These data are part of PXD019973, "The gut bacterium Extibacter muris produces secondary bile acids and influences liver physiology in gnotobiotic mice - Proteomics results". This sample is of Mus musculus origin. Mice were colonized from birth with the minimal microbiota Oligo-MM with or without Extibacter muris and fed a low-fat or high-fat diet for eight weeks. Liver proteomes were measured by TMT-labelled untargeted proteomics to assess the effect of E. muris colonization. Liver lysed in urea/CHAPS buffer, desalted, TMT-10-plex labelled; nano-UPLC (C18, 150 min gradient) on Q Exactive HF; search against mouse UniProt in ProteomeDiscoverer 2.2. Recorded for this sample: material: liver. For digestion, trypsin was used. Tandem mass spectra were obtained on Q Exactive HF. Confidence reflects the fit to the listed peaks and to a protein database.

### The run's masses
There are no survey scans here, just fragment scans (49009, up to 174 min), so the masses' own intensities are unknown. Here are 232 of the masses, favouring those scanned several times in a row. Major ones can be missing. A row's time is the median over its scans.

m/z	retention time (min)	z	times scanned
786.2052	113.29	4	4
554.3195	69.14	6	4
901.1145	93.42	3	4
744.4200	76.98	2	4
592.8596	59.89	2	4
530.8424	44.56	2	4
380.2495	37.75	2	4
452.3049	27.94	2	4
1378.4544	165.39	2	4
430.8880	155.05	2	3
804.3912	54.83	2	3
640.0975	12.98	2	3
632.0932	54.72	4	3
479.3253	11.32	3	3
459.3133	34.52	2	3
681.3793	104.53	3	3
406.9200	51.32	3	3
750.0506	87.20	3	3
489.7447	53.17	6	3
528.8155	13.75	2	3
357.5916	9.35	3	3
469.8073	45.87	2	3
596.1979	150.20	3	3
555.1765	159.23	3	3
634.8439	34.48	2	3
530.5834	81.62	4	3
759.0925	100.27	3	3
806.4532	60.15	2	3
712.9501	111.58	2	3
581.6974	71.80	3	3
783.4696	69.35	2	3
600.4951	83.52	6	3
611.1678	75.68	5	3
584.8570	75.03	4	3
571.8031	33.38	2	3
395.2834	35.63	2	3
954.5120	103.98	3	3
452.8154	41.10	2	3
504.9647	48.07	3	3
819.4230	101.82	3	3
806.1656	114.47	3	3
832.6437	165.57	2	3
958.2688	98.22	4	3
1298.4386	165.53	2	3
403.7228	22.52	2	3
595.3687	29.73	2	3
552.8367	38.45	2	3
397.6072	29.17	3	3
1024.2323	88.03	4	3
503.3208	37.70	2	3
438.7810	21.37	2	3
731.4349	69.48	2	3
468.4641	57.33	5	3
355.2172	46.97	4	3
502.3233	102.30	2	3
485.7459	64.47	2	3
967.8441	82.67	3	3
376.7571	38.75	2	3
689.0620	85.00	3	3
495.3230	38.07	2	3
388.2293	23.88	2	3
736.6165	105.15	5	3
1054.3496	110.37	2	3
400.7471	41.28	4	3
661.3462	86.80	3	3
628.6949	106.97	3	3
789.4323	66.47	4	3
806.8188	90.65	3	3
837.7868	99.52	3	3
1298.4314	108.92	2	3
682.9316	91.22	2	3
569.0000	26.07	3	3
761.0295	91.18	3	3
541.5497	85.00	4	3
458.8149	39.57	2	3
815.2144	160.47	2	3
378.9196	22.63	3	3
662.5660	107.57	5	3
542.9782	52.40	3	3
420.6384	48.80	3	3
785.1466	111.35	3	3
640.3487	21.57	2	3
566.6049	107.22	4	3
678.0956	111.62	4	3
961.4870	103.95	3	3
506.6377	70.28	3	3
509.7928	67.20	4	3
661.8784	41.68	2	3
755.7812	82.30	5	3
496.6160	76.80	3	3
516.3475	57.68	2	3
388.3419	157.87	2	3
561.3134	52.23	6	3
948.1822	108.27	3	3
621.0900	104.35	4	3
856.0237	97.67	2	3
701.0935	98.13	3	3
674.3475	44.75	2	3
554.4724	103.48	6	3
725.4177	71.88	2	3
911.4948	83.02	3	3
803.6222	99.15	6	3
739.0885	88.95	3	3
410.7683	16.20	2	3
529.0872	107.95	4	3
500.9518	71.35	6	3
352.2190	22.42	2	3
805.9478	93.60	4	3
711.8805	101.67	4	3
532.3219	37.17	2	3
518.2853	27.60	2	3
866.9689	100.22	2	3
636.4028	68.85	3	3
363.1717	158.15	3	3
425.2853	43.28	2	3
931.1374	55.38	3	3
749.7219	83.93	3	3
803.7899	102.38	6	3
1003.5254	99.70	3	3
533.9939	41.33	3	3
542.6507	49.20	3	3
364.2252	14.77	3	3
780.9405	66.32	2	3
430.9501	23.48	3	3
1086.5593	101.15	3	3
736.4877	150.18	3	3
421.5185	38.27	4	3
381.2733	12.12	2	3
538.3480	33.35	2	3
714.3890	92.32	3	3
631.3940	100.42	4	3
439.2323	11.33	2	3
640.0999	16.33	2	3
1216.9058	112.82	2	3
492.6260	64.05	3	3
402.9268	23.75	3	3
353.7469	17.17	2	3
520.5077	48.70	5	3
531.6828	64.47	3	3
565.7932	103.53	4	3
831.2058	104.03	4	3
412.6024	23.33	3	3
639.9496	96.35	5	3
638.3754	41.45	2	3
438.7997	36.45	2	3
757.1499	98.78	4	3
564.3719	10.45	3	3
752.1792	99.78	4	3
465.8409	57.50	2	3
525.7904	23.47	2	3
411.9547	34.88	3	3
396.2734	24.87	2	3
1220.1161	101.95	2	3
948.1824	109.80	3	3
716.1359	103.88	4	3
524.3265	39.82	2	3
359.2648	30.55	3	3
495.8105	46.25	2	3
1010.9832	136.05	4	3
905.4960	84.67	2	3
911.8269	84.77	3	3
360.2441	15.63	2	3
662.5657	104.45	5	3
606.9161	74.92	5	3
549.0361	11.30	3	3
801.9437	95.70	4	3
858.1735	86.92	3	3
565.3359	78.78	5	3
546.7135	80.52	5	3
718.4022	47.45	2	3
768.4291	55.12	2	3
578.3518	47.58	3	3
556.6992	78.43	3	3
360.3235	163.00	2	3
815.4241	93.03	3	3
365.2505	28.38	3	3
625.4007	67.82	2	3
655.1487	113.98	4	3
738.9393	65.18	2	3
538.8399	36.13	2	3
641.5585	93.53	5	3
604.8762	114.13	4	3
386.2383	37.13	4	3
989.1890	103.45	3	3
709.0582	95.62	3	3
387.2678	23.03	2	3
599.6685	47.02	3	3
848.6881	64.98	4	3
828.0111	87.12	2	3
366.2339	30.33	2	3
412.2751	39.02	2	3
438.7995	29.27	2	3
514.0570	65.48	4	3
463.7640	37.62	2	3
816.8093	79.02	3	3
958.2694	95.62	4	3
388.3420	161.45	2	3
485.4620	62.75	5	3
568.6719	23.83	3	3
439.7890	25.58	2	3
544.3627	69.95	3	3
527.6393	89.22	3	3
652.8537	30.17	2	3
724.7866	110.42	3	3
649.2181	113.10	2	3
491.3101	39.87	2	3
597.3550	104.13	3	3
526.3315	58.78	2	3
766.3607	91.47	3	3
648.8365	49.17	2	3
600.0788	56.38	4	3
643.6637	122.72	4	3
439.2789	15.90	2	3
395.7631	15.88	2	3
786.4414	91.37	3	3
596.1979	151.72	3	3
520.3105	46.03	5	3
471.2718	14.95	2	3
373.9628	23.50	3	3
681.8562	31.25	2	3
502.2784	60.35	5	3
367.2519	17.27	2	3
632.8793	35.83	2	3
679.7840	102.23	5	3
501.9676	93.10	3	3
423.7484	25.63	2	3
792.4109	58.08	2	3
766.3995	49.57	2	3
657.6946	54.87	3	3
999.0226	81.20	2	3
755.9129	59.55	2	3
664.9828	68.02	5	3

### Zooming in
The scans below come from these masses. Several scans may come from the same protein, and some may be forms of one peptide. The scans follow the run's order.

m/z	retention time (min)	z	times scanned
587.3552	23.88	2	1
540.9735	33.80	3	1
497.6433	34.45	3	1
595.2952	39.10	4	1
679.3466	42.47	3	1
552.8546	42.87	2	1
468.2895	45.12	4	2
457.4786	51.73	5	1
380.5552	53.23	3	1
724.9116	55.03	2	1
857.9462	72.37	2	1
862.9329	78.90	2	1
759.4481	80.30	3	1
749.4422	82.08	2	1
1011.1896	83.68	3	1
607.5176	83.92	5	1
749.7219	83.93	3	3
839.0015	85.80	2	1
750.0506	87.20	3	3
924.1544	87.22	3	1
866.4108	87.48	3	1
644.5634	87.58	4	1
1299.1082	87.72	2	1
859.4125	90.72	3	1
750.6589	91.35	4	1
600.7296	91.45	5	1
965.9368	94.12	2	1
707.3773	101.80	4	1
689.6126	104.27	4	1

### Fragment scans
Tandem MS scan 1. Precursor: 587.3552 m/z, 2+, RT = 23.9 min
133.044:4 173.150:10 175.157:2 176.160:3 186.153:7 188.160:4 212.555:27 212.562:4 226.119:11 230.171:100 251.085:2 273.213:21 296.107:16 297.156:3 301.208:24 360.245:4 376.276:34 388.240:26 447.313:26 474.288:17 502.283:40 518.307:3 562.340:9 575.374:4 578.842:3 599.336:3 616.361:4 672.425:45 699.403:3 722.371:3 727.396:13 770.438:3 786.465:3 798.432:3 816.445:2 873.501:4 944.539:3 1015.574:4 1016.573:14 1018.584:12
Annotated peaks: 230.171 = tag ion, 672.425 = y(4), 502.283 = b(3), 376.276 = y(1), 388.240 = b(2), 447.313 = y(2), 301.208 = b(1), 273.213 = a(1), 474.288 = a(3), 727.396 = b(5), 226.119 = int(PQ), 873.501 = y(6), 575.374 = y(3), 360.245 = a(2), 297.156 = int(PQA), 578.842 = precursor-NH3++, 699.403 = a(5), 599.336 = b(4), 786.465 = y(5), 798.432 = b(6), 770.438 = a(6)
Suggested sequence: [+229.1629]-ASNPQAK[+229.1629]
Chance of being right: 99%
Competing matches: none
Protein: Cordon-bleu protein-like 1 (Cobll1, Q3UMF0)

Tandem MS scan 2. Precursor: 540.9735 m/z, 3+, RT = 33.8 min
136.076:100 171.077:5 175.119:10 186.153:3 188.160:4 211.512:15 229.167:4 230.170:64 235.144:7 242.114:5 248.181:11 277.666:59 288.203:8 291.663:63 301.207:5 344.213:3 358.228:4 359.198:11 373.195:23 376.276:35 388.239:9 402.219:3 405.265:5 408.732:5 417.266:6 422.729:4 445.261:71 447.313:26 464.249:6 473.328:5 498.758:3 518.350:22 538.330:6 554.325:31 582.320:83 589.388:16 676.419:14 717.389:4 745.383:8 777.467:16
Annotated peaks: 136.076 = Y immonium, 582.320 = b(4), 445.261 = b(3), 230.170 = tag ion, 291.663 = b(4)++, 376.276 = y(1), 554.325 = a(4), 447.313 = y(2), 373.195 = b(5)++, 518.350 = y(3), 589.388 = y(4), 777.467 = y(6), 676.419 = y(5), 388.239 = b(2), 745.383 = b(5), 417.266 = a(3), 464.249 = b(7)-H2O++, 301.207 = b(1), 422.729 = b(6)++, 717.389 = a(5)
Suggested sequence: [+229.1629]-ASGHYVTSAAAK[+229.1629]
Chance of being right: 99%
Competing matches: none
Protein: Cordon-bleu protein-like 1 (Cobll1, Q3UMF0)

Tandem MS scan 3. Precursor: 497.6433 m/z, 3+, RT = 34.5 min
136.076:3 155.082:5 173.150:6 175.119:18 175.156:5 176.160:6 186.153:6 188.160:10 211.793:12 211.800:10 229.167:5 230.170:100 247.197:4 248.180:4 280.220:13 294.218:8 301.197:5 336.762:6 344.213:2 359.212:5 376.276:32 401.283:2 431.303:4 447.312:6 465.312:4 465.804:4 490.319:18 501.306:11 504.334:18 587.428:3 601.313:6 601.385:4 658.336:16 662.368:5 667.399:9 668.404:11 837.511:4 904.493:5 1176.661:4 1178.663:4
Annotated peaks: 230.170 = tag ion, 376.276 = y(1), 490.319 = y(2), 501.306 = b(5)++, 294.218 = b(1)++, 904.493 = y(6), 662.368 = y(4), 587.428 = b(1)
Suggested sequence: [+229.1629]-K[+229.1629]LEGDNK[+229.1629]
Chance of being right: 95%
Competing matches: none
Protein: Fatty acid-binding protein, liver (Fabp1, P12710)

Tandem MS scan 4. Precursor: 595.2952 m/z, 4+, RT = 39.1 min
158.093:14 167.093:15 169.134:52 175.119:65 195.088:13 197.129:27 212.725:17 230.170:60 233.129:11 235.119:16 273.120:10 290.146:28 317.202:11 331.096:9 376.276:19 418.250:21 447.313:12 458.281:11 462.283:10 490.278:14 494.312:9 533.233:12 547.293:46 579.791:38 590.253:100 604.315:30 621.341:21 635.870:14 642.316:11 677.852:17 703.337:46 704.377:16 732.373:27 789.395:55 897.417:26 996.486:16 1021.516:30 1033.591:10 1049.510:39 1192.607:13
Annotated peaks: 590.253 = y(5), 175.119 = y(1), 230.170 = tag ion, 789.395 = b(6), 169.134 = int(PV-CO), 547.293 = b(3), 703.337 = y(6), 1049.510 = b(8), 604.315 = b(4), 1021.516 = a(8), 290.146 = y(2), 197.129 = int(PV), 732.373 = b(5), 897.417 = y(8), 418.250 = b(2), 235.119 = int(HP), 704.377 = a(5), 996.486 = y(9), 167.093 = int(GH-CO), 490.278 = int(PVVGH), 158.093 = y(1)-NH3, 195.088 = int(GH), 1192.607 = y(11), 533.233 = y(4), 317.202 = b(1), 642.316 = b(10)++, 273.120 = y(2)-NH3
Suggested sequence: [+229.1629]-STEGQGPYHPVVGHIGNEDR
Chance of being right: 99%
Competing matches: none
Protein: Cordon-bleu protein-like 1 (Cobll1, Q3UMF0)

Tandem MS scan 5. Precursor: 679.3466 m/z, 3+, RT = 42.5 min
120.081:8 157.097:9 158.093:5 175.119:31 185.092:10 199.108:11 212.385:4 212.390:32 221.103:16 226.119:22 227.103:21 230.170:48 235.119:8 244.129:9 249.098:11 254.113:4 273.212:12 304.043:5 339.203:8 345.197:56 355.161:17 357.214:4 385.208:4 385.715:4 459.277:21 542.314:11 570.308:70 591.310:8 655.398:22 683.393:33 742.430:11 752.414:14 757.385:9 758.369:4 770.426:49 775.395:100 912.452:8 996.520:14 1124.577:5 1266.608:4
Annotated peaks: 775.395 = y(7), 570.308 = b(3), 345.197 = b(1), 770.426 = b(5), 230.170 = tag ion, 683.393 = b(4), 175.119 = y(1), 226.119 = int(PQ), 655.398 = a(4), 227.103 = int(PE), 355.161 = int(PEQ), 752.414 = b(5)-H2O, 996.520 = b(7), 742.430 = a(5), 542.314 = a(3), 199.108 = int(PE-CO), 185.092 = int(SP), 757.385 = y(7)-H2O, 157.097 = int(SP-CO), 244.129 = y(4)-NH3++, 339.203 = int(PQL), 591.310 = y(5), 235.119 = int(HP), 912.452 = y(8), 1124.577 = b(8), 158.093 = y(1)-NH3, 1266.608 = y(11), 385.208 = int(PSSL), 758.369 = y(7)-NH3
Suggested sequence: [+229.1629]-DPQLSPEQHPSSLSER
Chance of being right: 99%
Competing matches: none
Protein: Cordon-bleu protein-like 1 (Cobll1, Q3UMF0)

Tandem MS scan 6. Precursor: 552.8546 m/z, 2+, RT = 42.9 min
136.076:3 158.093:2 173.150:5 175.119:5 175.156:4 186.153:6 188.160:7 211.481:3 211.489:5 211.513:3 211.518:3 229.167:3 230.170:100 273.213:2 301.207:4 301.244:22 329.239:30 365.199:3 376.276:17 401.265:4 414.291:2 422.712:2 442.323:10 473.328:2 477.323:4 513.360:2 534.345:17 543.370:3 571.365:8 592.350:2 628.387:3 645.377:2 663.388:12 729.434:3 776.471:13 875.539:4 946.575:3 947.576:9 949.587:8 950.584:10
Annotated peaks: 230.170 = tag ion, 329.239 = b(1), 301.244 = a(1), 534.345 = y(4), 776.471 = y(6), 663.388 = y(5), 442.323 = b(2), 571.365 = b(3), 175.119 = y(1), 543.370 = a(3), 645.377 = y(5)-H2O, 158.093 = y(1)-NH3
Suggested sequence: [+229.1629]-VIEVFIR
Chance of being right: 55%
Competing matches: none
Protein: Retinoblastoma-like protein 2 (Rbl2, Q64700), if the peptide is right

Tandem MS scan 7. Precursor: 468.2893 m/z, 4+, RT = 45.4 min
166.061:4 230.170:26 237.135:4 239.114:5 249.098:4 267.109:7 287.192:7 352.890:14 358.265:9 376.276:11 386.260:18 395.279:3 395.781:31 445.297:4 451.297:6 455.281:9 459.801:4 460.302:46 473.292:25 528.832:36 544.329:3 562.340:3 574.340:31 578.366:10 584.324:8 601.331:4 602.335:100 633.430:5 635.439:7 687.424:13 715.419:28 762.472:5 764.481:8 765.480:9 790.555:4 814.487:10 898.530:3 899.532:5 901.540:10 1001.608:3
Annotated peaks: 602.335 = b(4), 460.302 = y(4)++, 528.832 = y(5)++, 574.340 = a(4), 395.781 = y(3)++, 715.419 = b(5), 230.170 = tag ion, 473.292 = b(3), 386.260 = b(2), 352.890 = y(5)+++, 687.424 = a(5), 376.276 = y(1), 814.487 = b(6), 578.366 = y(6)++, 455.281 = b(3)-H2O, 358.265 = a(2), 584.324 = b(4)-H2O, 267.109 = int(HE), 287.192 = b(1), 451.297 = y(4)-H2O++, 239.114 = int(HE-CO), 445.297 = a(3), 237.135 = int(VH), 249.098 = int(HE-H2O), 790.555 = y(3), 544.329 = int(EGK[+229.1629])
Suggested sequence: [+229.1629]-GVSEIVHEGK[+229.1629]K[+229.1629]
Chance of being right: 99%
Competing matches: none
Protein: Fatty acid-binding protein, liver (Fabp1, P12710)

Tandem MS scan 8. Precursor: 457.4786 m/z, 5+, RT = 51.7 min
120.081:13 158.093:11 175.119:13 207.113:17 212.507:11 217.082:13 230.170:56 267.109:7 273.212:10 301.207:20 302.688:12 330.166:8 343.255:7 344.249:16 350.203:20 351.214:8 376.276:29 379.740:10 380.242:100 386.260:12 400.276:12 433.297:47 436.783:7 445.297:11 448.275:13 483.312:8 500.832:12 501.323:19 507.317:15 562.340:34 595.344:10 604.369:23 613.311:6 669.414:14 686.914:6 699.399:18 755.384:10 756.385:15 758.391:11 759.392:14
Annotated peaks: 230.170 = tag ion, 433.297 = y(2), 562.340 = y(3), 376.276 = y(1), 350.203 = y(4)++, 699.399 = y(4), 500.832 = b(5)++, 330.166 = int(SEI), 686.914 = b(9)++
Suggested sequence: GK[+229.1629]DIK[+229.1629]GVSEIVHEGK[+229.1629]
Chance of being right: 99%
Competing matches: none
Protein: Fatty acid-binding protein, liver (Fabp1, P12710)

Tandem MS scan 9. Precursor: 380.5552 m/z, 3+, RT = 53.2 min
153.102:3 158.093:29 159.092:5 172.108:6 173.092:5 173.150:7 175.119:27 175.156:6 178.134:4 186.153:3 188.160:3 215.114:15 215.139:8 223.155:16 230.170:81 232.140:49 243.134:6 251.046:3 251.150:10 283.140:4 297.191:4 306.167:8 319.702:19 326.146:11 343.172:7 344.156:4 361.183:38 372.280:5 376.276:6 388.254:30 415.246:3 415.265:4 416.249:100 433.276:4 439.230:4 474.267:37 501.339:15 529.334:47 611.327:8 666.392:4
Annotated peaks: 416.249 = b(1), 230.170 = tag ion, 232.140 = y(2), 529.334 = b(2), 361.183 = y(3), 474.267 = y(4), 388.254 = a(1), 158.093 = y(1)-NH3, 175.119 = y(1), 223.155 = int(IH-CO), 215.114 = y(2)-NH3, 501.339 = a(2), 251.150 = int(IH), 215.139 = int(IE-CO), 611.327 = y(5), 306.167 = y(5)++, 343.172 = y(3)-H2O, 243.134 = int(IE), 159.092 = W immonium, 666.392 = b(3), 344.156 = y(3)-NH3
Suggested sequence: [+229.1629]-WIHIEGR
Chance of being right: 99%
Competing matches: none
Protein: Ketohexokinase (Khk, P97328)

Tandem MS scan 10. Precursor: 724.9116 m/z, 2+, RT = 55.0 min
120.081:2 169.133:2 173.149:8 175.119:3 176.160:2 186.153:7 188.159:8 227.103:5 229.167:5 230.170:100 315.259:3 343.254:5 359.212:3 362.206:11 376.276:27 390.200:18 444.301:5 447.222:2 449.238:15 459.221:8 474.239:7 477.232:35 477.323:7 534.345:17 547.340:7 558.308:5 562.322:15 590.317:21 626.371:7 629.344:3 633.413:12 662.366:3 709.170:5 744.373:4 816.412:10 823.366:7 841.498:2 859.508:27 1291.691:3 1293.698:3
Annotated peaks: 230.170 = tag ion, 477.232 = b(2), 376.276 = y(1), 859.508 = y(6), 590.317 = b(3), 390.200 = b(1), 534.345 = y(3), 562.322 = a(3), 449.238 = a(2), 633.413 = y(4), 362.206 = a(1), 816.412 = b(5), 459.221 = b(2)-H2O, 477.323 = y(2), 227.103 = int(PE), 841.498 = y(6)-H2O
Suggested sequence: [+229.1629]-C[+57.0215]SLPEVGTK[+229.1629]
Chance of being right: 99%
Competing matches: none
Protein: Glycine cleavage system H protein, mitochondrial (Gcsh, Q91WK5)

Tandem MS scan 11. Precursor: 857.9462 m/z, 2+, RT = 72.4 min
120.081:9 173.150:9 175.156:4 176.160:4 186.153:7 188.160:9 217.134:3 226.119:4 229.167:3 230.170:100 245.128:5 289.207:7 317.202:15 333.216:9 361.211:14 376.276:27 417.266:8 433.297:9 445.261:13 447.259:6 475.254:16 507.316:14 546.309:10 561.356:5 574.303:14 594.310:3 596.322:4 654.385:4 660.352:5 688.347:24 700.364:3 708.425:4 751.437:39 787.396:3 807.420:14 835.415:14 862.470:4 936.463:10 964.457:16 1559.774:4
Annotated peaks: 230.170 = tag ion, 751.437 = y(4), 376.276 = y(1), 688.347 = b(4), 964.457 = b(6), 317.202 = b(1), 507.316 = y(2), 835.415 = b(5), 574.303 = b(3), 807.420 = a(5), 445.261 = b(2), 936.463 = a(6), 546.309 = a(3), 120.081 = F immonium, 417.266 = a(2), 289.207 = a(1), 245.128 = int(PF), 660.352 = a(4), 654.385 = y(3), 862.470 = y(5)-H2O, 217.134 = int(PF-CO)
Suggested sequence: [+229.1629]-SQENFEPFMK[+229.1629]
Chance of being right: 99%
Competing matches: none
Protein: Fatty acid-binding protein, liver (Fabp1, P12710)

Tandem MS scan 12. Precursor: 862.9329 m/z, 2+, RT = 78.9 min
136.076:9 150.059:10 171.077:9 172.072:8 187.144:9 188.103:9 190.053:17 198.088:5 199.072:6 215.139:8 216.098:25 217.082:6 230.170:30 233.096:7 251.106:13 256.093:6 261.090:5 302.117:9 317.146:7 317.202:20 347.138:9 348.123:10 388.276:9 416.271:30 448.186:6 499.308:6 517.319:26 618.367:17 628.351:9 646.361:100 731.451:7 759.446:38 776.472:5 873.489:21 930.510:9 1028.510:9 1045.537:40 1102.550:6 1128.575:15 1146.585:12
Annotated peaks: 646.361 = b(4), 1045.537 = b(8), 759.446 = b(5), 230.170 = tag ion, 416.271 = b(2), 517.319 = b(3), 216.098 = int(TN), 873.489 = b(6), 317.202 = b(1), 618.367 = a(4), 1128.575 = b(9)-H2O, 251.106 = y(2), 1146.585 = b(9), 348.123 = y(3)-NH3, 150.059 = y(1), 930.510 = b(7), 187.144 = int(TI-CO), 628.351 = b(4)-H2O, 347.138 = y(3)-H2O, 388.276 = a(2), 1028.510 = b(8)-NH3, 188.103 = int(TN-CO), 215.139 = int(TI), 172.072 = int(NG), 233.096 = y(2)-H2O, 317.146 = int(TNT), 731.451 = a(5), 199.072 = int(DT-H2O), 499.308 = b(3)-H2O, 217.082 = int(DT), 448.186 = y(4)-H2O, 198.088 = int(TN-H2O)
Suggested sequence: [+229.1629]-SVTELNGDTITNTM
Chance of being right: 99%
Competing matches: none
Protein: Fatty acid-binding protein, liver (Fabp1, P12710)

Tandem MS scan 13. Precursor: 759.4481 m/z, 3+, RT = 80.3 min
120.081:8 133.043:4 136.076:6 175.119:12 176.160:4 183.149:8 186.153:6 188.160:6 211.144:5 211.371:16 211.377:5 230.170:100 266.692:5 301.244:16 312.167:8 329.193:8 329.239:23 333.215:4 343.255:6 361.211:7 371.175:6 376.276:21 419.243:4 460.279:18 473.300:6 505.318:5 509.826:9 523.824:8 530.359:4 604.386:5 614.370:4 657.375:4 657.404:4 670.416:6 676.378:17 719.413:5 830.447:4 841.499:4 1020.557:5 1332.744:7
Annotated peaks: 230.170 = tag ion, 376.276 = y(1), 523.824 = b(5)++, 120.081 = F immonium, 473.300 = b(4)++, 604.386 = y(3), 719.413 = y(4), 1020.557 = y(7), 505.318 = y(2), 657.404 = b(8)++, 657.375 = y(10)-H2O++
Suggested sequence: [+229.1629]-FK[+229.1629]PNTPIGMLDVEK[+229.1629]
Chance of being right: 99%
Competing matches: none
Protein: Cordon-bleu protein-like 1 (Cobll1, Q3UMF0)

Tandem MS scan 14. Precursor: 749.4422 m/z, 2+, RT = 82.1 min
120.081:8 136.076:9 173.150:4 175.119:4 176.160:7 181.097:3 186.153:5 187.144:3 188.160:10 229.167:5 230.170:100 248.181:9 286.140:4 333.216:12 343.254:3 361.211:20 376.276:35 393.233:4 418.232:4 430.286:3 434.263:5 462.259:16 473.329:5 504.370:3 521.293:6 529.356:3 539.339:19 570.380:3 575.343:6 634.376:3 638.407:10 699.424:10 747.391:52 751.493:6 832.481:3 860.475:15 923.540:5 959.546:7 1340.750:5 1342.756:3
Annotated peaks: 230.170 = tag ion, 747.391 = b(5), 376.276 = y(1), 361.211 = b(1), 539.339 = y(2), 462.259 = b(2), 860.475 = b(6), 333.216 = a(1), 638.407 = y(3), 136.076 = Y immonium, 959.546 = b(7), 751.493 = y(4), 575.343 = b(3), 923.540 = y(6), 434.263 = a(2), 286.140 = int(LGD), 832.481 = a(6)
Suggested sequence: [+229.1629]-MTLGDIVYK[+229.1629]
Chance of being right: 99%
Competing matches: none
Protein: Fatty acid-binding protein, liver (Fabp1, P12710)

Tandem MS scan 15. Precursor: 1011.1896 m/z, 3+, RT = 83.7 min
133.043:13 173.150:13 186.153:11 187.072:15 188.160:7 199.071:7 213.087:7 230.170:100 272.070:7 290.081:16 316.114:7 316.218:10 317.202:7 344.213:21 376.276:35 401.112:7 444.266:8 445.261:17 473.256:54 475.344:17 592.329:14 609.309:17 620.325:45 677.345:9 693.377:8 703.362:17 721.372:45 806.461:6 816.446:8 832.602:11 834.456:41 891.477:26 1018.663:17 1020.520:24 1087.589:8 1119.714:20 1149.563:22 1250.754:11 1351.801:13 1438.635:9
Annotated peaks: 230.170 = tag ion, 473.256 = b(2), 620.325 = b(3), 721.372 = b(4), 834.456 = b(5), 376.276 = y(1), 891.477 = b(6), 1020.520 = b(7), 1149.563 = b(8), 344.213 = b(1), 1119.714 = y(6), 445.261 = a(2), 475.344 = y(2), 703.362 = b(4)-H2O, 1018.663 = y(5), 290.081 = int(EC[+57.0215]), 187.072 = int(GE), 592.329 = a(3), 133.043 = C(cam) immonium, 1351.801 = y(8), 832.602 = y(3), 1250.754 = y(7), 316.218 = a(1), 1438.635 = b(10), 816.446 = b(5)-H2O, 693.377 = a(4), 272.070 = int(EC[+57.0215]-H2O), 316.114 = int(GEE), 806.461 = a(5)
Suggested sequence: [+229.1629]-NEFTLGEEC[+57.0215]ELETMTGEK[+229.1629]VK[+229.1629]
Chance of being right: 99%
Competing matches: none
Protein: Fatty acid-binding protein, liver (Fabp1, P12710)

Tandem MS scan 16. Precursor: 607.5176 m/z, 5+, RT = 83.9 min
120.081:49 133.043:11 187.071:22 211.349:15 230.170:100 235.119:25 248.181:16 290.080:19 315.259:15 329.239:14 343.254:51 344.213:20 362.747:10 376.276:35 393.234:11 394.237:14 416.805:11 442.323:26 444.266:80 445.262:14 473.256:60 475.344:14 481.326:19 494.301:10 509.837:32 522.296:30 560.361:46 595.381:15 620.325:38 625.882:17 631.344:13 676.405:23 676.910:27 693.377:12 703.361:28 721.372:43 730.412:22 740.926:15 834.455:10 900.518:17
Annotated peaks: 230.170 = tag ion, 473.256 = b(2), 120.081 = F immonium, 560.361 = y(6)++, 721.372 = b(4), 620.325 = b(3), 376.276 = y(1), 509.837 = y(5)++, 703.361 = b(4)-H2O, 676.910 = y(8)++ 13C, 676.405 = y(8)++, 187.071 = int(GE), 344.213 = b(1), 290.080 = int(EC[+57.0215]), 481.326 = y(4)++, 625.882 = y(7)++, 740.926 = y(9)++, 445.262 = a(2), 475.344 = y(2), 693.377 = a(4), 133.043 = C(cam) immonium, 416.805 = y(3)++, 834.455 = b(5)
Suggested sequence: [+229.1629]-NEFTLGEEC[+57.0215]ELETMTGEK[+229.1629]VK[+229.1629] with an M+2 precursor
Chance of being right: 99%
Competing matches: none
Protein: Fatty acid-binding protein, liver (Fabp1, P12710)

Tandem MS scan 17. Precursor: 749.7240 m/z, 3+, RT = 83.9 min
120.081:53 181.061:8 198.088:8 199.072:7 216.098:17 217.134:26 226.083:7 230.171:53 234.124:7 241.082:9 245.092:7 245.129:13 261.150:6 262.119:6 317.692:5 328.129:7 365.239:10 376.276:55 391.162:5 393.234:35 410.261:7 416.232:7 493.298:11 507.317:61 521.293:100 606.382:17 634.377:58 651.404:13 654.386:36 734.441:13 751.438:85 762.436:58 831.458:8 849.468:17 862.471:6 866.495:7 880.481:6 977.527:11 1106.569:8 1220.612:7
Compared with scan 11, the neutral mass is about 532.27 Da heavier. The peaks in common include scan 11's y(1), y(2), y(3) and y(4). Moved by the same mass: that scan's b(1) to 849.468 (b(5) here), b(2) to 977.527 (b(6) here), b(3) to 1106.569 (b(7) here), b(4) to 1220.612 (b(8) here).
Annotated peaks: 521.293 = b(2), 751.438 = y(4), 507.317 = y(2), 634.377 = b(3), 762.436 = b(4), 376.276 = y(1), 230.171 = tag ion, 120.081 = F immonium, 654.386 = y(3), 393.234 = b(1), 217.134 = int(PF-CO), 216.098 = int(QS), 849.468 = b(5), 606.382 = a(3), 734.441 = a(4), 245.129 = int(PF), 493.298 = a(2), 977.527 = b(6), 365.239 = a(1), 831.458 = b(5)-H2O, 198.088 = int(QS-H2O), 1106.569 = b(7), 234.124 = int(NF-CO), 1220.612 = b(8), 262.119 = int(NF), 862.471 = y(5)-H2O, 880.481 = y(5), 391.162 = int(ENF)
Suggested sequence: [+229.1629]-YQLQSQENFEPFMK[+229.1629]
Chance of being right: 99%
Competing matches: none
Protein: Fatty acid-binding protein, liver (Fabp1, P12710)

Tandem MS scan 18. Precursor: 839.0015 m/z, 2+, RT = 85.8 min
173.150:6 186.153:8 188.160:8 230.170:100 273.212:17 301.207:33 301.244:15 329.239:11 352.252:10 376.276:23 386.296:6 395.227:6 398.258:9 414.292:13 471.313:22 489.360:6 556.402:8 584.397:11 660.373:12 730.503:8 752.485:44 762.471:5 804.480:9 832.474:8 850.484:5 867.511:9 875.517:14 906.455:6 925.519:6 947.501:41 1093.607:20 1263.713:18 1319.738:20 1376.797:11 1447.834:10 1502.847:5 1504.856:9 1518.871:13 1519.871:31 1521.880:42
Annotated peaks: 230.170 = tag ion, 947.501 = b(7), 301.207 = b(1), 376.276 = y(1), 471.313 = b(3), 1093.607 = y(7), 1263.713 = y(9), 273.212 = a(1), 414.292 = b(2), 1376.797 = y(10), 584.397 = b(4), 804.480 = a(6), 556.402 = a(4), 730.503 = y(4), 832.474 = b(6), 386.296 = a(2)
Suggested sequence: [+229.1629]-AIGLPEDLIQK[+229.1629] with a sodium ion in place of a proton (+21.982 Da); the site is not settled
Chance of being right: 90%
Competing matches: none
Protein: Fatty acid-binding protein, liver (Fabp1, P12710)

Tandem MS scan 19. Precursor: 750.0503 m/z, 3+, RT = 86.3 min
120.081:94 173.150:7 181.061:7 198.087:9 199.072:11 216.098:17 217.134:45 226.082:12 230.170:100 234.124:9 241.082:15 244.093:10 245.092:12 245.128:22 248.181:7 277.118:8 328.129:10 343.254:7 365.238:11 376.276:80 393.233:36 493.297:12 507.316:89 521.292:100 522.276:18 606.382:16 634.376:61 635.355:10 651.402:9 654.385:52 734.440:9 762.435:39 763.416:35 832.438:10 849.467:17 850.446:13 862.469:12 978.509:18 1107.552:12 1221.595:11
Annotated peaks: 521.292 = b(2), 230.170 = tag ion, 120.081 = F immonium, 507.316 = y(2), 376.276 = y(1), 634.376 = b(3), 654.385 = y(3), 217.134 = int(PF-CO), 762.435 = b(4), 393.233 = b(1), 245.128 = int(PF), 978.509 = b(6), 216.098 = int(QS), 849.467 = b(5), 606.382 = a(3), 1107.552 = b(7), 226.082 = int(EN-H2O), 493.297 = a(2), 862.469 = y(5)-H2O, 1221.595 = b(8), 365.238 = a(1), 244.093 = int(EN), 832.438 = b(5)-NH3, 734.440 = a(4), 198.087 = int(QS-H2O), 277.118 = int(FE)
Suggested sequence: [+229.1629]-YQLQSQ[+0.9840]ENFEPFMK[+229.1629]
Chance of being right: 50%
Competing matches: [+229.1629]-YQLQ[+0.9840]SQENFEPFMK[+229.1629] (45%)
Positional isomers that this scan does not fully resolve.
Protein: Fatty acid-binding protein, liver (Fabp1, P12710)

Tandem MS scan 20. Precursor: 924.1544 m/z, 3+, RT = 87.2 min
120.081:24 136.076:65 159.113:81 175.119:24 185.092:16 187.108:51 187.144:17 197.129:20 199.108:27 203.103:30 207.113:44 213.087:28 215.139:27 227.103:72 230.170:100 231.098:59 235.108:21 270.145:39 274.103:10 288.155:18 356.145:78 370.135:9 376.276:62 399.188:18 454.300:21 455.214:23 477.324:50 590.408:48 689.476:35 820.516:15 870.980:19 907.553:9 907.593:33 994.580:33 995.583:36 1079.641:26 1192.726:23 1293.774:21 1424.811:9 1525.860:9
Annotated peaks: 230.170 = tag ion, 159.113 = a(2), 136.076 = Y immonium, 187.108 = b(2), 270.145 = b(3)-H2O, 907.593 = y(5), 1079.641 = y(7), 175.119 = y(1), 1192.726 = y(8), 454.300 = y(5)++, 1293.774 = y(9), 870.980 = y(13)++, 399.188 = b(4)-H2O, 288.155 = b(3), 274.103 = int(GDT), 1525.860 = y(11), 1424.811 = y(10)
Suggested sequence: SVTELNGDTITNTMTLGDIVYK[+229.1629]R
Chance of being right: 90%
Competing matches: none
Protein: Fatty acid-binding protein, liver (Fabp1, P12710)

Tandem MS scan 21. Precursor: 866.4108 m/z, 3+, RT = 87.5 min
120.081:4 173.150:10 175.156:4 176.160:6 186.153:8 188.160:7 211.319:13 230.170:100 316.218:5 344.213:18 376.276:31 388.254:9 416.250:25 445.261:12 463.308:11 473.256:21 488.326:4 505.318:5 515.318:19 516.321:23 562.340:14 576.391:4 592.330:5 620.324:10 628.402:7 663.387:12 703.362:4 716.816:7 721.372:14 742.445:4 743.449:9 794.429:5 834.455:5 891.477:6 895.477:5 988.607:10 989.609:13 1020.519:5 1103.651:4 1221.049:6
Compared with scan 15, this peptide measures about 434.34 Da lighter. Recurring here: that scan's b(1), b(2), b(3), b(4), b(5), b(6), b(7) and y(1).
Annotated peaks: 230.170 = tag ion, 376.276 = y(1), 473.256 = b(2), 344.213 = b(1), 721.372 = b(4), 562.340 = y(3), 445.261 = a(2), 663.387 = y(4), 620.324 = b(3), 891.477 = b(6), 895.477 = y(6), 316.218 = a(1), 834.455 = b(5), 1020.519 = b(7), 794.429 = y(5), 592.330 = a(3), 505.318 = y(2), 120.081 = F immonium, 703.362 = b(4)-H2O
Suggested sequence: [+229.1629]-NEFTLGEEC[+57.0215]ELETMTGEK[+229.1629] with a sodium ion in place of a proton (+21.982 Da); the site is not settled
Chance of being right: 90%
Competing matches: none
Protein: Fatty acid-binding protein, liver (Fabp1, P12710)

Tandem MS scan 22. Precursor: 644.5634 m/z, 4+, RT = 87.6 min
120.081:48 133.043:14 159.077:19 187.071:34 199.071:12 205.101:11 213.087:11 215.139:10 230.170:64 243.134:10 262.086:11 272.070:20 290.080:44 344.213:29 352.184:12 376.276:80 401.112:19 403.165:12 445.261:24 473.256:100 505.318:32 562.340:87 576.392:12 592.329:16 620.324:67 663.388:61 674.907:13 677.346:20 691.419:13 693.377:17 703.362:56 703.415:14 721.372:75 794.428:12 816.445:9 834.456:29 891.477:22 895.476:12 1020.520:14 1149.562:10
Relative to scan 21, the neutral mass is about 21.99 Da lighter. The peaks in common include scan 21's b(6), b(7), y(1), y(2), y(3), y(4), y(5) and y(6).
Annotated peaks: 473.256 = b(2), 562.340 = y(3), 376.276 = y(1), 721.372 = b(4), 620.324 = b(3), 230.170 = tag ion, 663.388 = y(4), 703.362 = b(4)-H2O, 120.081 = F immonium, 290.080 = int(EC[+57.0215]), 187.071 = int(GE), 505.318 = y(2), 834.456 = b(5), 344.213 = b(1), 445.261 = a(2), 891.477 = b(6), 272.070 = int(EC[+57.0215]-H2O), 159.077 = int(TG), 693.377 = a(4), 592.329 = a(3), 133.043 = C(cam) immonium, 1020.520 = b(7), 403.165 = int(C[+57.0215]EL), 794.428 = y(5), 895.476 = y(6), 262.086 = int(EC[+57.0215]-CO), 215.139 = int(TL), 1149.562 = b(8), 243.134 = int(EL), 816.445 = b(5)-H2O
Suggested sequence: [+229.1629]-NEFTLGEEC[+57.0215]ELETMTGEK[+229.1629]
Chance of being right: 99%
Competing matches: none
Protein: Fatty acid-binding protein, liver (Fabp1, P12710)

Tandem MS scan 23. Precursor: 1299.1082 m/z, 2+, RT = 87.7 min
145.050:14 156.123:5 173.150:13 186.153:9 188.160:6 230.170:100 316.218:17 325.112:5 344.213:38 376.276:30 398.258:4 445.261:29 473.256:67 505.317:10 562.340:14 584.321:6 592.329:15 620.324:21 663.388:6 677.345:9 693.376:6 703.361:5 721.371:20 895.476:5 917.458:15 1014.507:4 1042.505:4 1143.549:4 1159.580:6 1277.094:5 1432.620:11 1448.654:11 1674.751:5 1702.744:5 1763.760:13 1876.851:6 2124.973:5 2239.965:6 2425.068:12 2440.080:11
The same neutral mass as scan 21, in a different charge state and at about the same time. A modification may sit on another residue here, which would move the fragments between the two sites. Shared peaks include scan 21's b(2), b(3), b(4), y(1), y(2), y(3), y(4) and y(6).
Annotated peaks: 230.170 = tag ion, 473.256 = b(2), 344.213 = b(1), 376.276 = y(1), 445.261 = a(2), 620.324 = b(3), 721.371 = b(4), 316.218 = a(1), 592.329 = a(3), 562.340 = y(3), 1763.760 = y(13), 1448.654 = y(10), 505.317 = y(2), 663.388 = y(4), 1159.580 = y(8), 1876.851 = y(14), 693.376 = a(4), 1702.744 = b(12), 703.361 = b(4)-H2O, 895.476 = y(6), 2124.973 = y(16), 1674.751 = a(12)
Suggested sequence: [+229.1629]-NEFTLGEEC[+57.0215]ELETMTGEK[+229.1629] with a sodium ion in place of a proton (+21.982 Da); the site is not settled
Chance of being right: 90%
Competing matches: none
Protein: Fatty acid-binding protein, liver (Fabp1, P12710)

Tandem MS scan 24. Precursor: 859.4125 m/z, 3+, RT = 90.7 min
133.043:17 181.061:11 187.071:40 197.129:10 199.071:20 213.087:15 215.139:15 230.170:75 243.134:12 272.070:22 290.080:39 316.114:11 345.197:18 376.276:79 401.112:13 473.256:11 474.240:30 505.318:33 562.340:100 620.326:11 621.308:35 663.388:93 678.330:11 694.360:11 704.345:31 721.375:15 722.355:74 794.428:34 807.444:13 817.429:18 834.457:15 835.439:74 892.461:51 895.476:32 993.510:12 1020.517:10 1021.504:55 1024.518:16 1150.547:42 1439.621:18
Relative to scan 22, this peptide measures about 0.99 Da heavier. The peaks in common include that scan's y(1), y(2), y(3), y(4), y(5) and y(6). Moved by the same mass: scan 22's b(1) to 345.197, b(2) to 474.240, b(3) to 621.308, b(4) to 722.355, b(5) to 835.439.
Annotated peaks: 562.340 = y(3), 663.388 = y(4), 376.276 = y(1), 230.170 = tag ion, 722.355 = b(4), 835.439 = b(5), 1021.504 = b(7), 892.461 = b(6), 1150.547 = b(8), 187.071 = int(GE), 290.080 = int(EC[+57.0215]), 621.308 = b(3), 794.428 = y(5), 505.318 = y(2), 895.476 = y(6), 704.345 = b(4)-H2O, 474.240 = b(2), 272.070 = int(EC[+57.0215]-H2O), 345.197 = b(1), 1439.621 = b(10), 817.429 = b(5)-H2O, 133.043 = C(cam) immonium, 1024.518 = y(7), 215.139 = int(TL), 807.444 = a(5), 243.134 = int(EL), 993.510 = a(7), 316.114 = int(GEE), 694.360 = a(4), 197.129 = int(TL-H2O)
Suggested sequence: [+229.1629]-N[+0.9840]EFTLGEEC[+57.0215]ELETMTGEK[+229.1629]
Chance of being right: 99%
Competing matches: none
Protein: Fatty acid-binding protein, liver (Fabp1, P12710)

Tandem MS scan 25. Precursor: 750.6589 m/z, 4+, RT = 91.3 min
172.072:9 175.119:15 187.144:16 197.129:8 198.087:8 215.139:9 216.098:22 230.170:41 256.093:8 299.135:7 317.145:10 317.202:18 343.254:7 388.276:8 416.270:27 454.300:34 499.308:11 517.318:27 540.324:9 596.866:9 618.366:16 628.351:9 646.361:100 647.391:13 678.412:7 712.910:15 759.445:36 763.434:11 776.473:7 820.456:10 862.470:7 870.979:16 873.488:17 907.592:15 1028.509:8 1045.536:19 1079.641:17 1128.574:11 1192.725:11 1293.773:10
Compared with scan 20, this peptide measures about 229.17 Da heavier. The peaks in common include scan 20's y(1), y(5), y(5)++, y(7), y(8), y(9) and y(13)++. Shifted by that mass: scan 20's b(2) to 416.270, b(3) to 517.318.
Annotated peaks: 646.361 = b(4), 230.170 = tag ion, 759.445 = b(5), 454.300 = y(5)++, 517.318 = b(3), 416.270 = b(2), 216.098 = int(TN), 1045.536 = b(8), 317.202 = b(1), 1079.641 = y(7), 873.488 = b(6), 618.366 = a(4), 870.979 = y(13)++, 187.144 = int(TI-CO), 175.119 = y(1), 907.592 = y(5), 712.910 = y(10)++, 647.391 = y(9)++, 763.434 = y(11)++, 499.308 = b(3)-H2O, 1192.725 = y(8), 1128.574 = b(9)-H2O, 820.456 = y(12)++, 1293.773 = y(9), 317.145 = int(TNT), 628.351 = b(4)-H2O, 540.324 = y(7)++, 596.866 = y(8)++, 215.139 = int(TI), 172.072 = int(NG), 388.276 = a(2), 1028.509 = b(8)-NH3, 197.129 = int(TI-H2O), 198.087 = int(TN-H2O), 678.412 = y(3)-NH3, 862.470 = y(13)-NH3++, 299.135 = int(TNT-H2O)
Suggested sequence: [+229.1629]-SVTELNGDTITNTMTLGDIVYK[+229.1629]R
Chance of being right: 99%
Competing matches: none
Protein: Fatty acid-binding protein, liver (Fabp1, P12710)

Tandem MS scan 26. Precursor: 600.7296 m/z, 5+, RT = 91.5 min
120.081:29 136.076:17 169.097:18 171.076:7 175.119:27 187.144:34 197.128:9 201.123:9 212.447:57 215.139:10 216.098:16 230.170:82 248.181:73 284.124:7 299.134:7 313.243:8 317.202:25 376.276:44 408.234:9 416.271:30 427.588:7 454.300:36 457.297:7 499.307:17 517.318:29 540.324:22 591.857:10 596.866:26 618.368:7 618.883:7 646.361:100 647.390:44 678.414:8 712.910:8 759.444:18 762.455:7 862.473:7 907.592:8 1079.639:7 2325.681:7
The same neutral mass as scan 25, in a different charge state and at about the same time. The peaks in common include scan 25's y(1), y(5), y(5)++, y(7), y(7)++, y(8)++, y(9)++ and y(10)++.
Annotated peaks: 646.361 = b(4), 230.170 = tag ion, 647.390 = y(9)++, 454.300 = y(5)++, 187.144 = int(TI-CO), 416.271 = b(2), 517.318 = b(3), 175.119 = y(1), 596.866 = y(8)++, 317.202 = b(1), 540.324 = y(7)++, 759.444 = b(5), 136.076 = Y immonium, 499.307 = b(3)-H2O, 216.098 = int(TN), 215.139 = int(TI), 197.128 = int(TI-H2O), 201.123 = int(VT), 712.910 = y(10)++, 907.592 = y(5), 678.414 = y(3)-NH3, 862.473 = y(13)-NH3++, 1079.639 = y(7), 618.368 = a(4)
Suggested sequence: [+229.1629]-SVTELNGDTITNTMTLGDIVYK[+229.1629]R
Chance of being right: 99%
Competing matches: none
Protein: Fatty acid-binding protein, liver (Fabp1, P12710)

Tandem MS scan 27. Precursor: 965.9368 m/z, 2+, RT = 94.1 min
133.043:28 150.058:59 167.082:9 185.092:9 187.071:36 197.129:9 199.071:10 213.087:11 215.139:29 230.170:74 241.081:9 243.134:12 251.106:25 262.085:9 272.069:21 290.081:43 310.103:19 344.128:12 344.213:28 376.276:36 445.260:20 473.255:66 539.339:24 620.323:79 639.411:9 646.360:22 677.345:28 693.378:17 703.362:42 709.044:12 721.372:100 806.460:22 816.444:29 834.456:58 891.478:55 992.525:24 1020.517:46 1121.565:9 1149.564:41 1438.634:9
Compared with scan 22, the neutral mass is about 644.37 Da lighter. Shared peaks include scan 22's b(1), b(2), b(3), b(4), b(5), b(6), b(7) and b(8). Shifted by that mass: scan 22's y(5) to 150.058 (y(1) here), y(6) to 251.106 (y(2) here).
Annotated peaks: 721.372 = b(4), 620.323 = b(3), 230.170 = tag ion, 473.255 = b(2), 150.058 = y(1), 834.456 = b(5), 891.478 = b(6), 1020.517 = b(7), 290.081 = int(EC[+57.0215]), 703.362 = b(4)-H2O, 1149.564 = b(8), 187.071 = int(GE), 816.444 = b(5)-H2O, 215.139 = int(TL), 133.043 = C(cam) immonium, 344.213 = b(1), 251.106 = y(2), 992.525 = a(7), 806.460 = a(5), 272.069 = int(EC[+57.0215]-H2O), 445.260 = a(2), 693.378 = a(4), 243.134 = int(EL), 262.085 = int(EC[+57.0215]-CO), 1121.565 = a(8), 197.129 = int(TL-H2O), 1438.634 = b(10)
Suggested sequence: [+229.1629]-NEFTLGEEC[+57.0215]ELETM
Chance of being right: 99%
Competing matches: none
Protein: Fatty acid-binding protein, liver (Fabp1, P12710)

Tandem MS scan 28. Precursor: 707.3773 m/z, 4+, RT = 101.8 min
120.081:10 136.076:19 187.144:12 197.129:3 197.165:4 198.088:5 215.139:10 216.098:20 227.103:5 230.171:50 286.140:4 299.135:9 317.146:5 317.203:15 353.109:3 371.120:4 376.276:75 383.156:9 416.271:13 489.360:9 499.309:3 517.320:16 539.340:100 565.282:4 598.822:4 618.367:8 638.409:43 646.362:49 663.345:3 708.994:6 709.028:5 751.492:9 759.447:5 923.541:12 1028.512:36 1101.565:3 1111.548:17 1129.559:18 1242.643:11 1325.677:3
Relative to scan 25, this peptide measures about 173.13 Da lighter. The peaks in common include that scan's b(1), b(2), b(3), b(4) and b(5).
Annotated peaks: 539.340 = y(2), 376.276 = y(1), 230.171 = tag ion, 646.362 = b(4), 638.409 = y(3), 1028.512 = b(8), 216.098 = int(TN), 136.076 = Y immonium, 1129.559 = b(9), 1111.548 = b(9)-H2O, 517.320 = b(3), 317.203 = b(1), 416.271 = b(2), 187.144 = int(TI-CO), 923.541 = y(6), 1242.643 = b(10), 215.139 = int(TI), 383.156 = int(LN[-17.0265]GD), 299.135 = int(TNT-H2O), 751.492 = y(4), 618.367 = a(4), 198.088 = int(TN-H2O), 317.146 = int(TNT), 759.447 = b(5), 286.140 = int(LGD), 371.120 = int(N[-17.0265]GDT), 1101.565 = a(9), 1325.677 = b(11)-H2O, 499.309 = b(3)-H2O, 197.129 = int(TI-H2O)
Suggested sequence: [+229.1629]-SVTELN[-17.0265]GDTITNTMTLGDIVYK[+229.1629]
Chance of being right: 70%
Competing matches: none
Protein: Fatty acid-binding protein, liver (Fabp1, P12710), if the peptide is right

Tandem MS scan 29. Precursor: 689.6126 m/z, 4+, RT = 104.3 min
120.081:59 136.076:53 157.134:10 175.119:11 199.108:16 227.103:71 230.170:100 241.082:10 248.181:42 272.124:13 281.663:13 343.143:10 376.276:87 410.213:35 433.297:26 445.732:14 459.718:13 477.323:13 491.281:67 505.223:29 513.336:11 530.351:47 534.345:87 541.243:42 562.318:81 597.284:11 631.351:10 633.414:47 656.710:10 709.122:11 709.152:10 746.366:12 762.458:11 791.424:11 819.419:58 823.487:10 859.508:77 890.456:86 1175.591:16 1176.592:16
Against scan 10, this peptide measures about 1306.61 Da heavier. Shared peaks include scan 10's y(1), y(2), y(3), y(4) and y(6).
Annotated peaks: 230.170 = tag ion, 376.276 = y(1), 534.345 = y(3), 890.456 = b(6), 562.318 = b(3), 859.508 = y(6), 227.103 = int(PE), 491.281 = b(2), 120.081 = F immonium, 819.419 = b(5), 136.076 = Y immonium, 633.414 = y(4), 1176.592 = b(9) 13C, 199.108 = int(PE-CO), 1175.591 = b(9), 272.124 = int(GDV), 477.323 = y(2), 762.458 = y(5), 791.424 = a(5)
Suggested sequence: [+229.1629]-NFAQEALGDVVYC[+57.0215]SLPEVGTK[+229.1629]
Chance of being right: 99%
Competing matches: none
Protein: Glycine cleavage system H protein, mitochondrial (Gcsh, Q91WK5)

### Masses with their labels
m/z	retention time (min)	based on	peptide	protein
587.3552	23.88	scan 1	[+229.1629]-ASNPQAK[+229.1629]	Cobll1
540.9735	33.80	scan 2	[+229.1629]-ASGHYVTSAAAK[+229.1629]	Cobll1
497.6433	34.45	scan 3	[+229.1629]-K[+229.1629]LEGDNK[+229.1629]	Fabp1
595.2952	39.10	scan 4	[+229.1629]-STEGQGPYHPVVGHIGNEDR	Cobll1
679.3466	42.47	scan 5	[+229.1629]-DPQLSPEQHPSSLSER	Cobll1
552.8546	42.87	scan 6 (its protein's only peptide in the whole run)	[+229.1629]-VIEVFIR (uncertain)	Rbl2, if the peptide is right (rests on one peptide)
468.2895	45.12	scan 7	[+229.1629]-GVSEIVHEGK[+229.1629]K[+229.1629]	Fabp1
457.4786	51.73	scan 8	GK[+229.1629]DIK[+229.1629]GVSEIVHEGK[+229.1629]	Fabp1
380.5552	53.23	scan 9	[+229.1629]-WIHIEGR	Khk
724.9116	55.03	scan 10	[+229.1629]-C[+57.0215]SLPEVGTK[+229.1629]	Gcsh
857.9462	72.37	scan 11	[+229.1629]-SQENFEPFMK[+229.1629]	Fabp1
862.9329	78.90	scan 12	[+229.1629]-SVTELNGDTITNTM	Fabp1
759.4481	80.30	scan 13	[+229.1629]-FK[+229.1629]PNTPIGMLDVEK[+229.1629]	Cobll1
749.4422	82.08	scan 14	[+229.1629]-MTLGDIVYK[+229.1629]	Fabp1
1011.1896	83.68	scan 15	[+229.1629]-NEFTLGEEC[+57.0215]ELETMTGEK[+229.1629]VK[+229.1629]	Fabp1
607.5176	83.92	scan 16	[+229.1629]-NEFTLGEEC[+57.0215]ELETMTGEK[+229.1629]VK[+229.1629] with an M+2 precursor	Fabp1
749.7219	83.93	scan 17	[+229.1629]-YQLQSQENFEPFMK[+229.1629]	Fabp1
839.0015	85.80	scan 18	[+229.1629]-AIGLPEDLIQK[+229.1629], carrying a sodium ion in place of a proton (+21.982 Da) at an undetermined site	Fabp1
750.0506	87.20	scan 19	[+229.1629]-YQLQSQ[+0.9840]ENFEPFMK[+229.1629] (site uncertain)	Fabp1
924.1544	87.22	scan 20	SVTELNGDTITNTMTLGDIVYK[+229.1629]R	Fabp1
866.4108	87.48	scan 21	[+229.1629]-NEFTLGEEC[+57.0215]ELETMTGEK[+229.1629] + a sodium ion in place of a proton (+21.982 Da) (site open)	Fabp1
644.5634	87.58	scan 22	[+229.1629]-NEFTLGEEC[+57.0215]ELETMTGEK[+229.1629]	Fabp1
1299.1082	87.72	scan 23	[+229.1629]-NEFTLGEEC[+57.0215]ELETMTGEK[+229.1629] + a sodium ion in place of a proton (+21.982 Da) (site open)	Fabp1
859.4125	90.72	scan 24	[+229.1629]-N[+0.9840]EFTLGEEC[+57.0215]ELETMTGEK[+229.1629]	Fabp1
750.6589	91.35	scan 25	[+229.1629]-SVTELNGDTITNTMTLGDIVYK[+229.1629]R	Fabp1
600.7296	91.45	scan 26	[+229.1629]-SVTELNGDTITNTMTLGDIVYK[+229.1629]R	Fabp1
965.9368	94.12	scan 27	[+229.1629]-NEFTLGEEC[+57.0215]ELETM	Fabp1
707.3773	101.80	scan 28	[+229.1629]-SVTELN[-17.0265]GDTITNTMTLGDIVYK[+229.1629] (uncertain)	Fabp1, if the peptide is right
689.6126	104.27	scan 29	[+229.1629]-NFAQEALGDVVYC[+57.0215]SLPEVGTK[+229.1629]	Gcsh

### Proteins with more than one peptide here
- Scans 1, 2, 4, 5 and 13: 5 peptides of Cordon-bleu protein-like 1 (Cobll1, Q3UMF0). These scans cover residues 156-169, 563-582, 939-945, 957-968 and 989-1004 of its 1273 residues.
- Scans 3, 7, 8, 11, 12, 14, 15, 16, 17, 18, 19, 20, 21, 22, 23, 24, 25, 26 and 27: 12 peptides of Fatty acid-binding protein, liver (Fabp1, P12710). These scans cover residues 7-47, 61-80, 84-90 and 100-122 of its 127 residues. Scan 28 may belong here too.
- Scans 10 and 29: 2 peptides of Glycine cleavage system H protein, mitochondrial (Gcsh, Q91WK5). These scans cover residues 70-90 of its 170 residues.